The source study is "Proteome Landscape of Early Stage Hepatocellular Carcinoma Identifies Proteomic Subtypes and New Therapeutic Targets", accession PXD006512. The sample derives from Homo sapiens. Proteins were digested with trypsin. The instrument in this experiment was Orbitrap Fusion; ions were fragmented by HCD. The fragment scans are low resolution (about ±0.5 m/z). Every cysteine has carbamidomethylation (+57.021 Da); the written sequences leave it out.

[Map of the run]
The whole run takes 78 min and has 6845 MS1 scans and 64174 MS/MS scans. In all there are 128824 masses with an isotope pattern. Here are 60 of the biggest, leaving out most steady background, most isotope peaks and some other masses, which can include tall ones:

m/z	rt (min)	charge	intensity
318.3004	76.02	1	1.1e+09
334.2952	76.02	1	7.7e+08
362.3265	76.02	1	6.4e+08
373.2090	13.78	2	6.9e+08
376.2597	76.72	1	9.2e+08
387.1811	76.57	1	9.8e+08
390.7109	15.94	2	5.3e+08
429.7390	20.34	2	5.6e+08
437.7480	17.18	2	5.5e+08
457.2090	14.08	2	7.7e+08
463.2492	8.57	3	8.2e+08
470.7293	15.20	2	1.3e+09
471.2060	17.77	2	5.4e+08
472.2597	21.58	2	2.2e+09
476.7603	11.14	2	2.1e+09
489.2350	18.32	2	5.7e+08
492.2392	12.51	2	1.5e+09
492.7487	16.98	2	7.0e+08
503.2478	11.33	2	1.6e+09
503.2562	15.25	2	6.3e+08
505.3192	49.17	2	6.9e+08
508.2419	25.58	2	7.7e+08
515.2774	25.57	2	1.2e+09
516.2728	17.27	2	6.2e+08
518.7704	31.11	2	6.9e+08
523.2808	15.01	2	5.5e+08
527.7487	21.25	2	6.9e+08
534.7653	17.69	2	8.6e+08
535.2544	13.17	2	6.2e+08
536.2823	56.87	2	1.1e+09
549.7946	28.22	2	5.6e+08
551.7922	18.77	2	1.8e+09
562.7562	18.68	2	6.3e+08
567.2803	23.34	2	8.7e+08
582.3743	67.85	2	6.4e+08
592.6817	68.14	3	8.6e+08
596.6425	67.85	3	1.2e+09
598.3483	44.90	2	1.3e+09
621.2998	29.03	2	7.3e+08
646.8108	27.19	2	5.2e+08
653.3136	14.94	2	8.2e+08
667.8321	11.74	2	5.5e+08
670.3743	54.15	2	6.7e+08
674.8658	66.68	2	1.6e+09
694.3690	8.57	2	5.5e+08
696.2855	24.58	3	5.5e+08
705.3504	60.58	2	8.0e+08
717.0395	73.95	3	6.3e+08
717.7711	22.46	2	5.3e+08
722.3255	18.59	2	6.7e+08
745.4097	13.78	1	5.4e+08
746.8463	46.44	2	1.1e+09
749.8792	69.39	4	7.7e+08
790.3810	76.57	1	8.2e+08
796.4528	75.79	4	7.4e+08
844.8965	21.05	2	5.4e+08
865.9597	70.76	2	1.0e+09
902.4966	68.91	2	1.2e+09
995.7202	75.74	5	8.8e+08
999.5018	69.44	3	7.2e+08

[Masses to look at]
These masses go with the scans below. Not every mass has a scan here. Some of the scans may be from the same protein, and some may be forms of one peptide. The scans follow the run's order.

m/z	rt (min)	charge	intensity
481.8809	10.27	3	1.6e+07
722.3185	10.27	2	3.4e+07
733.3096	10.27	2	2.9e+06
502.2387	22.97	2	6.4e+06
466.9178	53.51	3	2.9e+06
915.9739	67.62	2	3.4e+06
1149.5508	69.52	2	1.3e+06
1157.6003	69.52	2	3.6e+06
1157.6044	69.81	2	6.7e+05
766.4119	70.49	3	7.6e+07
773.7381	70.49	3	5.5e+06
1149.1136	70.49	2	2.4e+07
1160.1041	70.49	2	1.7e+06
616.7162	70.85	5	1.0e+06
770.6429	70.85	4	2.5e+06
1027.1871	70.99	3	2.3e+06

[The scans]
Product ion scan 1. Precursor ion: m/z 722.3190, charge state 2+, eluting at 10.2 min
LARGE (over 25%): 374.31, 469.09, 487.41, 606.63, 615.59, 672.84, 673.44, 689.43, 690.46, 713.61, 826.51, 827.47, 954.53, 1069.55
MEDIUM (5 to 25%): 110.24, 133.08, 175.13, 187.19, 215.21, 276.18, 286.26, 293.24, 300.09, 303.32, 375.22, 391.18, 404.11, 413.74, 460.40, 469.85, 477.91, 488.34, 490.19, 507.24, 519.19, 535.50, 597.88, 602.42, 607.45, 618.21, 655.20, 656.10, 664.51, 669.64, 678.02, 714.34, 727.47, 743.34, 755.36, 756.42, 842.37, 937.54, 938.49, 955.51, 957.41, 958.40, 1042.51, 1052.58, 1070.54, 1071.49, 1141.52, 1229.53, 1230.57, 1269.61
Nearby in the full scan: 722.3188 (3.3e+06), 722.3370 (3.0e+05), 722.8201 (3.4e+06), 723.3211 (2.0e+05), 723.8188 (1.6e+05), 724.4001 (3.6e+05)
Potential peptides:
1. VDCDQHSDIAQR, almost certain
Matched peaks:
* 175.13 = y1
* 303.32 = y2
* 374.31 = y3
* 487.41 = y4
* 602.42 = y5
* 689.43 = y6
* 826.51 = y7
* 413.74 = y7++
* 954.53 = y8
* 477.91 = y8++
* 1069.55 = y9
* 535.50 = y9++
* 1229.53 = y10
* 615.59 = y10++
* 672.84 = y11++
* 215.21 = b2
* 375.22 = b3
* 490.19 = b4
* 618.21 = b5
* 755.36 = b6
* 842.37 = b7
* 957.41 = b8
* 1070.54 = b9
* 1141.52 = b10
* 1269.61 = b11
* 286.26 = y2-NH3
* 937.54 = y8-NH3
* 187.19 = a2
* 1042.51 = a9
* 713.61 = precursor-H2O++
* 110.24 = imm. H
* 488.34 = y4 isotope
* 690.46 = y6 isotope
* 756.42 = b6 isotope
* 827.47 = y7 isotope
* 938.49 = y8-NH3 isotope
* 955.51 = y8 isotope
* 958.40 = b8 isotope
* 1071.49 = b9 isotope
* 1230.57 = y10 isotope

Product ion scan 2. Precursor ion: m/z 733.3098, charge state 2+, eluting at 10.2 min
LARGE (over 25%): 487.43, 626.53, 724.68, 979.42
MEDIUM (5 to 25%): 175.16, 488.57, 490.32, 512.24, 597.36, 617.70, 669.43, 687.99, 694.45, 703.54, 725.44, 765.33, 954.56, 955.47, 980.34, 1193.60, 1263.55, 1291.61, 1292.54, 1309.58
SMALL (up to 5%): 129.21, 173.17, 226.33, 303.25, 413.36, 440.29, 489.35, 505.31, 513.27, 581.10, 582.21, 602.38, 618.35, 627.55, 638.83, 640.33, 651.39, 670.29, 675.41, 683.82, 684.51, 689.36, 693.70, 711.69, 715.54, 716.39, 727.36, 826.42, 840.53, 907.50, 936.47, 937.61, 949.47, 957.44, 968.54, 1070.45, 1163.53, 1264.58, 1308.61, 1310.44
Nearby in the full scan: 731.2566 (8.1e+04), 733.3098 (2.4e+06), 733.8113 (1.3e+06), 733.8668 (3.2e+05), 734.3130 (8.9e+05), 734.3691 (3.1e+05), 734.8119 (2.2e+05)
Against scan 1, the neutral mass is about 21.98 Da heavier. Shared peaks include scan 1's y1, y2, y4, y5, y6, y7 and y8. Shifted by that mass: scan 1's b4 to 512.24, b5 to 640.33, b8 to 979.42, b10 to 1163.53, b11 to 1291.61.
Potential peptides:
1. VDCDQHSDIAQR with a sodium ion in place of a proton (+21.982 Da) (unlocalised), highly likely
Matched peaks:
* 175.16 = y1
* 303.25 = y2
* 487.43 = y4
* 602.38 = y5
* 689.36 = y6
* 826.42 = y7
* 954.56 = y8
* 683.82 = y11++
* 512.24 = b4
* 640.33 = b5
* 979.42 = b8
* 1163.53 = b10
* 1291.61 = b11
* 936.47 = y8-H2O
* 937.61 = y8-NH3
* 1263.55 = a11
* 724.68 = precursor-H2O++
* 488.57 = y4 isotope
* 513.27 = b4 isotope
* 955.47 = y8 isotope
* 980.34 = b8 isotope
* 1292.54 = b11 isotope

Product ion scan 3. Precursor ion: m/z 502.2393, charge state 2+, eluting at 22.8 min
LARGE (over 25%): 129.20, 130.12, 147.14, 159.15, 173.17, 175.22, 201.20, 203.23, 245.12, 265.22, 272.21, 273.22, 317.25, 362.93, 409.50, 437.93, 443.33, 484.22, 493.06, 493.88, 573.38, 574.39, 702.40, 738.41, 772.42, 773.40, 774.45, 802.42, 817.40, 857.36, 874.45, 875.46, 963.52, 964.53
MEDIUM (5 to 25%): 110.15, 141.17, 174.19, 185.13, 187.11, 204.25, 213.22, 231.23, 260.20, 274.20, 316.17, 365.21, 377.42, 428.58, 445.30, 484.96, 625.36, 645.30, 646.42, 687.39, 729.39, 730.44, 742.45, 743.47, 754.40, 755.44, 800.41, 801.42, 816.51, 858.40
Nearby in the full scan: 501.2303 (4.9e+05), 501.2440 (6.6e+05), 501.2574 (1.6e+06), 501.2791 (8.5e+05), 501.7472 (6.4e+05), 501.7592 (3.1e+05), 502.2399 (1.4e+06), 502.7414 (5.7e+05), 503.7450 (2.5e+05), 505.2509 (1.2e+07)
Potential peptides:
1. ETAEAYLGK with a sodium ion in place of a proton (+21.982 Da) (unlocalised), highly likely
Matched peaks:
* 147.14 = y1
* 317.25 = y3
* 702.40 = y6
* 773.40 = y7
* 874.45 = y8
* 437.93 = y8++
* 231.23 = b2
* 687.39 = b6
* 800.41 = b7
* 857.36 = b8
* 129.20 = y1-H2O
* 187.11 = y2-NH3
* 213.22 = b2-H2O
* 203.23 = a2
* 493.06 = precursor-H2O++
* 774.45 = y7 isotope
* 858.40 = b8 isotope
* 875.46 = y8 isotope

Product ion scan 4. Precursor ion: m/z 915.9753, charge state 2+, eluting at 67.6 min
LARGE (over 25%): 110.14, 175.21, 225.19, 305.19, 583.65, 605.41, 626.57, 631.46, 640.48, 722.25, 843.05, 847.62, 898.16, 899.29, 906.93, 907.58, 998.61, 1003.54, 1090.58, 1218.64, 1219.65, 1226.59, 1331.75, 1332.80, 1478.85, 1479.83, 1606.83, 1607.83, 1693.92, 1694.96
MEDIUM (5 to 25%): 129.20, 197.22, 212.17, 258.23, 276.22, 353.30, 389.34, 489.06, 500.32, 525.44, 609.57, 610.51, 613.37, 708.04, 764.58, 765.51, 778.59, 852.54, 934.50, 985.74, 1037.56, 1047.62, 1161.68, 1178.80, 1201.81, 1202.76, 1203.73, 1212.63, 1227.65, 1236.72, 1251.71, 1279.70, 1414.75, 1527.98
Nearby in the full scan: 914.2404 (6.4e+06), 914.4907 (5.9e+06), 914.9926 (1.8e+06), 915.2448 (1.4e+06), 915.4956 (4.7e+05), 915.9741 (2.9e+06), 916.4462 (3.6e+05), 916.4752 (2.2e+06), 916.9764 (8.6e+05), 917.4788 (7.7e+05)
Potential peptides: unidentified

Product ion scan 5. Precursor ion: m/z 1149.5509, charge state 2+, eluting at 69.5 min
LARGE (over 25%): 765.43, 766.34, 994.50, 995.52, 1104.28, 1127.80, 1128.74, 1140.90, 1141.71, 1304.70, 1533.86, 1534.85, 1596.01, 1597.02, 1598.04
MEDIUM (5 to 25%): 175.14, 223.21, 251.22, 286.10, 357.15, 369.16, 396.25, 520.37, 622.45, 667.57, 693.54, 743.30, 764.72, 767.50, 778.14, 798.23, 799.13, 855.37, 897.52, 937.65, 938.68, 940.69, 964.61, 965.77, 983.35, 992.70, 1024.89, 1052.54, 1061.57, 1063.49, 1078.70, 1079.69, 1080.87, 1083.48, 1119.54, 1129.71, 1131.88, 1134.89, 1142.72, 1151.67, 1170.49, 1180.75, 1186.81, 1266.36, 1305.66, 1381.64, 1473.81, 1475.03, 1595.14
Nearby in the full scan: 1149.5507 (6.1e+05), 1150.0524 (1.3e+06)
Potential peptides:
1. HLYTLDGGDIINALCFSPNR plus a sodium ion in place of a proton (+21.982 Da), site not determined, about even
Matched peaks:
* 175.14 = y1
* 964.61 = y8
* 1078.70 = y9
* 1304.70 = y11
* 1533.86 = y14
* 251.22 = b2
* 765.43 = b6
* 994.50 = b9
* 369.16 = y3-NH3
* 1061.57 = y9-NH3
* 396.25 = b3-H2O
* 223.21 = a2
* 1140.90 = precursor-H2O++
* 766.34 = b6 isotope
* 995.52 = b9 isotope
* 1079.69 = y9 isotope
* 1305.66 = y11 isotope
* 1534.85 = y14 isotope

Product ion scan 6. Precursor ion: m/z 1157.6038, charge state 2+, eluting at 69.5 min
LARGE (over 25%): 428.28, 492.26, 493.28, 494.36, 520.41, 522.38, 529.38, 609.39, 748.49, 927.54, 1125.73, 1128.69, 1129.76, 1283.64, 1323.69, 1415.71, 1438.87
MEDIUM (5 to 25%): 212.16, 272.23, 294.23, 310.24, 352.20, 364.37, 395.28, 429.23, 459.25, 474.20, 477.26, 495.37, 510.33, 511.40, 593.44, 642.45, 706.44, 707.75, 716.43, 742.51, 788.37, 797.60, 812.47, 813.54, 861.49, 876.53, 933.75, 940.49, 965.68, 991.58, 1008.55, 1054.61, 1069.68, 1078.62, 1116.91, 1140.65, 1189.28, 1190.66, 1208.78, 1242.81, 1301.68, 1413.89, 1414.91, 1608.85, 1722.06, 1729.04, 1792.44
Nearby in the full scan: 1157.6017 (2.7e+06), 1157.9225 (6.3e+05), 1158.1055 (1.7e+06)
Potential peptides:
1. GITLHPELFSIDN[Deamidated]GLLTPTM[Oxidation]K, almost certain
Matched peaks:
* 294.23 = y2
* 395.28 = y3
* 492.26 = y4
* 593.44 = y5
* 706.44 = y6
* 876.53 = y8
* 991.58 = y9
* 965.68 = y17++
* 272.23 = b3
* 522.38 = b5
* 748.49 = b7
* 861.49 = b8
* 1008.55 = b9
* 1208.78 = b11
* 1323.69 = b12
* 1438.87 = b13
* 1608.85 = b15
* 1722.06 = b16
* 1190.66 = b11-H2O
* 494.36 = a5
* 493.28 = y4 isotope

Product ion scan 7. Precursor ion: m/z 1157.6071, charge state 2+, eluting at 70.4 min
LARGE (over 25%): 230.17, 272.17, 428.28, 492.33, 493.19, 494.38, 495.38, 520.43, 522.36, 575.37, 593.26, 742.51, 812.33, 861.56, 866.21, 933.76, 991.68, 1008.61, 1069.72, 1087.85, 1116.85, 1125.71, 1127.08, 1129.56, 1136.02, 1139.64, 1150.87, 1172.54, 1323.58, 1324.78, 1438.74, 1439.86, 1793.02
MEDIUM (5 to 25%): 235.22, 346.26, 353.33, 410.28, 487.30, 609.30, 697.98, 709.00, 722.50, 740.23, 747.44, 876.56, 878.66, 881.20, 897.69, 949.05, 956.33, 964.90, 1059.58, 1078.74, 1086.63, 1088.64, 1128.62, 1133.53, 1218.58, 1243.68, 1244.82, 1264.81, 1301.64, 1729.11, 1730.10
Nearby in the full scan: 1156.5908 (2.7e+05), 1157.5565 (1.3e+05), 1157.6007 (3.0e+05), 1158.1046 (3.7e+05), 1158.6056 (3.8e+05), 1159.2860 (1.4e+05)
Same precursor as scan 6. Shared peaks include that scan's b8, b9, b12, b13, y4, y5, y8 and y9.
Potential peptides:
1. GITLHPELFSIDN[Deamidated]GLLTPTM[Oxidation]K, more likely than not
Matched peaks:
* 492.33 = y4
* 593.26 = y5
* 876.56 = y8
* 991.68 = y9
* 1793.02 = y16
* 272.17 = b3
* 522.36 = b5
* 861.56 = b8
* 1008.61 = b9
* 1323.58 = b12
* 1438.74 = b13
* 575.37 = y5-H2O
* 494.38 = a5
* 1439.86 = b13 isotope

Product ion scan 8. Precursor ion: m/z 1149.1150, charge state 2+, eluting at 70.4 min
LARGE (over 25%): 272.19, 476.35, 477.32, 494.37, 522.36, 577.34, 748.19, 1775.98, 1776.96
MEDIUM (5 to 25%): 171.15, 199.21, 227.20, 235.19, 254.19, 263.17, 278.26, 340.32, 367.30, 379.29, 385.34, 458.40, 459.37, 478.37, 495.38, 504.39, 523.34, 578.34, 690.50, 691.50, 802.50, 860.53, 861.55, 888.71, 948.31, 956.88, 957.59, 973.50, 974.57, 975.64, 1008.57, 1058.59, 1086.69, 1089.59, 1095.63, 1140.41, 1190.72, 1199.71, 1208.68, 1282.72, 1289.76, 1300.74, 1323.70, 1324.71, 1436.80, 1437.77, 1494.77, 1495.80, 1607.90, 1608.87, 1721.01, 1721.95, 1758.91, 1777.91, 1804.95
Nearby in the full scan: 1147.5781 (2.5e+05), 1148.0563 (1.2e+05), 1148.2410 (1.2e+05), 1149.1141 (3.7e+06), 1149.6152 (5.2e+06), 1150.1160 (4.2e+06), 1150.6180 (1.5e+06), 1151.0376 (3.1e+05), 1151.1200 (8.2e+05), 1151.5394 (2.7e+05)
Relative to scan 6, this peptide measures about 16.98 Da lighter. Recurring here: scan 6's b3, b5, b8, b9, b11 and b12. Shifted by that mass: scan 6's y9 to 974.57.
Potential peptides:
1. GITLHPELFSIDNGLLTPTMK, almost certain
Matched peaks:
* 278.26 = y2
* 379.29 = y3
* 476.35 = y4
* 577.34 = y5
* 690.50 = y6
* 860.53 = y8
* 974.57 = y9
* 1089.59 = y10
* 1289.76 = y12
* 1436.80 = y13
* 1775.98 = y16
* 888.71 = y16++
* 171.15 = b2
* 272.19 = b3
* 385.34 = b4
* 522.36 = b5
* 861.55 = b8
* 1008.57 = b9
* 1095.63 = b10
* 1208.68 = b11
* 1323.70 = b12
* 1437.77 = b13
* 1494.77 = b14
* 748.19 = b14++
* 1607.90 = b15
* 1721.01 = b16
* 957.59 = y9-NH3
* 1758.91 = y16-NH3
* 254.19 = b3-H2O
* 367.30 = b4-H2O
* 504.39 = b5-H2O
* 1190.72 = b11-H2O
* 1804.95 = b17-NH3
* 494.37 = a5
* 1140.41 = precursor-H2O++
* 477.32 = y4 isotope
* 523.34 = b5 isotope
* 578.34 = y5 isotope
* 691.50 = y6 isotope
* 975.64 = y9 isotope
* 1324.71 = b12 isotope
* 1495.80 = b14 isotope
* 1608.87 = b15 isotope
* 1721.95 = b16 isotope
* 1776.96 = y16 isotope

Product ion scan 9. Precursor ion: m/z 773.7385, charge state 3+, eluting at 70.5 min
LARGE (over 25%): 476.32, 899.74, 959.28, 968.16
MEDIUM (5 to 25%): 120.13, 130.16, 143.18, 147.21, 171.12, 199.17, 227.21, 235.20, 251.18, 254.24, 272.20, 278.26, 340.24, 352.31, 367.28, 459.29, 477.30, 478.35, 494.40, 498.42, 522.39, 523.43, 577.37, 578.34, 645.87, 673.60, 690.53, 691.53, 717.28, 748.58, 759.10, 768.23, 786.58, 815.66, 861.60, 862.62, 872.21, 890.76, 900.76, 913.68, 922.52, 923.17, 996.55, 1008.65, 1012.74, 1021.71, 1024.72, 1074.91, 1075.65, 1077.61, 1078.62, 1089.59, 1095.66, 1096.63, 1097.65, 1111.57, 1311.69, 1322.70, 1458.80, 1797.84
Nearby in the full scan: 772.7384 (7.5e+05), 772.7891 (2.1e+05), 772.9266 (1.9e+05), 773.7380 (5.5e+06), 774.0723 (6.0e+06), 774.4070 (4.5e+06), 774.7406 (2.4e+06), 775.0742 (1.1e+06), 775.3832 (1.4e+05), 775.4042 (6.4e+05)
Potential peptides: unidentified

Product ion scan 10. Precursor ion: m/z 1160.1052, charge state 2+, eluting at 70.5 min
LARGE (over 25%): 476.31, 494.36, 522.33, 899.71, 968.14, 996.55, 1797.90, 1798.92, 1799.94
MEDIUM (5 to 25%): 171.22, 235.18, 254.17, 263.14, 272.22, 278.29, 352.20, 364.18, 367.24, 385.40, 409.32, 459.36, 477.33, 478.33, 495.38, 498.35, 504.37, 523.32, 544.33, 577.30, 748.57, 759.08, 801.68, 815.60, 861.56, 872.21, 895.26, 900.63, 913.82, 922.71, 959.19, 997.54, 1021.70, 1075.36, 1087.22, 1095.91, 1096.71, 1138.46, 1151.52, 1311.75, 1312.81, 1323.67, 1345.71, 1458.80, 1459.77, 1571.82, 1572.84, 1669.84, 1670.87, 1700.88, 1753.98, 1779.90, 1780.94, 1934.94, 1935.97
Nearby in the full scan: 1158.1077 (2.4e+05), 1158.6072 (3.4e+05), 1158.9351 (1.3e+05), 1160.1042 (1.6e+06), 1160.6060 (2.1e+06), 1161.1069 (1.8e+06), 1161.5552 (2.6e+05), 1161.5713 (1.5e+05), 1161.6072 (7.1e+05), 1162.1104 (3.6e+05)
Relative to scan 8, the neutral mass is about 21.98 Da heavier. Recurring here: that scan's b2, b3, b4, b5, b8, y2, y4 and y5. Shifted by that mass, divided by the ion's charge: that scan's b12 to 1345.71, b14++ to 759.08, y12 to 1311.75, y13 to 1458.80, y16 to 1797.90.
Potential peptides:
1. GITLHPELFSIDNGLLTPTMK and a sodium ion in place of a proton (+21.982 Da), position not fixed by the fragments, highly likely
Matched peaks:
* 278.29 = y2
* 476.31 = y4
* 577.30 = y5
* 1311.75 = y12
* 1458.80 = y13
* 1571.82 = y14
* 1700.88 = y15
* 1797.90 = y16
* 899.71 = y16++
* 1934.94 = y17
* 968.14 = y17++
* 1075.36 = y19++
* 171.22 = b2
* 272.22 = b3
* 385.40 = b4
* 522.33 = b5
* 748.57 = b7
* 861.56 = b8
* 1345.71 = b12
* 759.08 = b14++
* 815.60 = b15++
* 872.21 = b16++
* 922.71 = b17++
* 1021.70 = b19++
* 1087.22 = b20++
* 459.36 = y4-NH3
* 1779.90 = y16-H2O
* 959.19 = y17-H2O++
* 254.17 = b3-H2O
* 367.24 = b4-H2O
* 504.37 = b5-H2O
* 494.36 = a5
* 477.33 = y4 isotope
* 523.32 = b5 isotope
* 1312.81 = y12 isotope
* 1572.84 = y14 isotope
* 1798.92 = y16 isotope
* 1935.97 = y17 isotope

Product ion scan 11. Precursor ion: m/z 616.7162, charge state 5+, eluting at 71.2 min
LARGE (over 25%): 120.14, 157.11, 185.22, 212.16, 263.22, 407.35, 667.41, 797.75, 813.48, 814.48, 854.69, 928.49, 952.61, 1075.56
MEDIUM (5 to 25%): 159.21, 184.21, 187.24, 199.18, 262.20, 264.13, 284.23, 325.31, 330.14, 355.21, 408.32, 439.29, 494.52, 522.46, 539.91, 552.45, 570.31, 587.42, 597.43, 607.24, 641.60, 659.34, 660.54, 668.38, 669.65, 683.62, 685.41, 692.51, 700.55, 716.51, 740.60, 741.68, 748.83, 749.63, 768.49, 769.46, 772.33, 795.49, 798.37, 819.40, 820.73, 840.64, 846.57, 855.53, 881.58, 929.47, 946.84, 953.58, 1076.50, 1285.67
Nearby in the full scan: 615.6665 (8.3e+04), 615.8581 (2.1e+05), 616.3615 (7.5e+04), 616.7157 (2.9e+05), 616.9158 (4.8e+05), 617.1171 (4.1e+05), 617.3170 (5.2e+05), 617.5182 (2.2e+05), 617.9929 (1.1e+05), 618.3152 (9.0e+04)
Potential peptides:
1. ALLTSVLHDDKEFPNPNIFDPGHFLDK, highly likely
Matched peaks:
* 262.20 = y2
* 522.46 = y4
* 659.34 = y5
* 716.51 = y6
* 813.48 = y7
* 407.35 = y7++
* 928.49 = y8
* 1075.56 = y9
* 700.55 = y12++
* 185.22 = b2
* 597.43 = b11++
* 946.84 = b17++
* 795.49 = y7-H2O
* 1285.67 = y11-NH3
* 157.11 = a2
* 120.14 = imm. F
* 814.48 = y7 isotope
* 929.47 = y8 isotope
* 1076.50 = y9 isotope

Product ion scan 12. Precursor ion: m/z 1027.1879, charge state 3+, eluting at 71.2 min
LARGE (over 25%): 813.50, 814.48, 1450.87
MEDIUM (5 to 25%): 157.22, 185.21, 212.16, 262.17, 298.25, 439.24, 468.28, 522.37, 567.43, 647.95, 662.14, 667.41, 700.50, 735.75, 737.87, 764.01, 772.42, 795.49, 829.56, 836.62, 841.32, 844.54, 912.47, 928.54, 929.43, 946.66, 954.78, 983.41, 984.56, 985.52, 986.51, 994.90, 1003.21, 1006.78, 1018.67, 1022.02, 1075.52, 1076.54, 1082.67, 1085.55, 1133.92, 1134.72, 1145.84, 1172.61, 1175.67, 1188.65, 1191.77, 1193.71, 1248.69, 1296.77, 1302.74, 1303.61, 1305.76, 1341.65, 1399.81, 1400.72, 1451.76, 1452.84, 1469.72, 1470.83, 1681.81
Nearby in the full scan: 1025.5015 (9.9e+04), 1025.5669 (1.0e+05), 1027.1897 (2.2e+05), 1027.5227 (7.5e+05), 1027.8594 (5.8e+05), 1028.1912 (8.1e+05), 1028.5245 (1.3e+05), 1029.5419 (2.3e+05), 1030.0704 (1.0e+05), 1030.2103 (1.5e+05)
Same neutral mass as scan 11, at another charge and at about the same time. Shared peaks include scan 11's b2, b17++, y2, y4, y7, y8, y9 and y12++.
Potential peptides:
1. ALLTSVLHDDKEFPNPNIFDPGHFLDK, almost certain
Matched peaks:
* 262.17 = y2
* 522.37 = y4
* 813.50 = y7
* 928.54 = y8
* 1075.52 = y9
* 1188.65 = y10
* 1302.74 = y11
* 1399.81 = y12
* 700.50 = y12++
* 1191.77 = y20++
* 1341.65 = y23++
* 185.21 = b2
* 298.25 = b3
* 1193.71 = b11
* 662.14 = b12++
* 1469.72 = b13
* 735.75 = b13++
* 841.32 = b15++
* 946.66 = b17++
* 1003.21 = b18++
* 795.49 = y7-H2O
* 468.28 = b5-H2O
* 567.43 = b6-H2O
* 1175.67 = b11-H2O
* 1305.76 = b12-NH3
* 157.22 = a2
* 814.48 = y7 isotope
* 1303.61 = y11 isotope
* 1400.72 = y12 isotope
* 1470.83 = b13 isotope

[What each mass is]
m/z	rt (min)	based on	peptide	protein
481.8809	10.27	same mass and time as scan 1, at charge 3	VDCDQHSDIAQR	ERP44
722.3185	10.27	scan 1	VDCDQHSDIAQR	ERP44
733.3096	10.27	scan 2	VDCDQHSDIAQR and a sodium ion in place of a proton (+21.982 Da), position not fixed by the fragments	ERP44
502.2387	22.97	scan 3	ETAEAYLGK plus a sodium ion in place of a proton (+21.982 Da), site not determined	HSPA5
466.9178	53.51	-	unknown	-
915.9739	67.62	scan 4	unknown	-
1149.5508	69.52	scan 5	HLYTLDGGDIINALCFSPNR with a sodium ion in place of a proton (+21.982 Da); the site is not settled (only a guess)	RACK1, if the peptide is right
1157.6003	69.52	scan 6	GITLHPELFSIDN[Deamidated]GLLTPTM[Oxidation]K	ACSL1
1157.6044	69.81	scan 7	GITLHPELFSIDN[Deamidated]GLLTPTM[Oxidation]K (uncertain)	ACSL1, if the peptide is right
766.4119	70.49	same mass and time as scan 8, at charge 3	GITLHPELFSIDNGLLTPTMK	ACSL1
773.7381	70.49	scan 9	unknown	-
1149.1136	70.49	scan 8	GITLHPELFSIDNGLLTPTMK	ACSL1
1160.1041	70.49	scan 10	GITLHPELFSIDNGLLTPTMK, carrying a sodium ion in place of a proton (+21.982 Da) at an undetermined site	ACSL1
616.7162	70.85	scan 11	ALLTSVLHDDKEFPNPNIFDPGHFLDK	CYP2C8
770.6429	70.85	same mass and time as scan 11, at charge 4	ALLTSVLHDDKEFPNPNIFDPGHFLDK	CYP2C8
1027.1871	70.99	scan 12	ALLTSVLHDDKEFPNPNIFDPGHFLDK	CYP2C8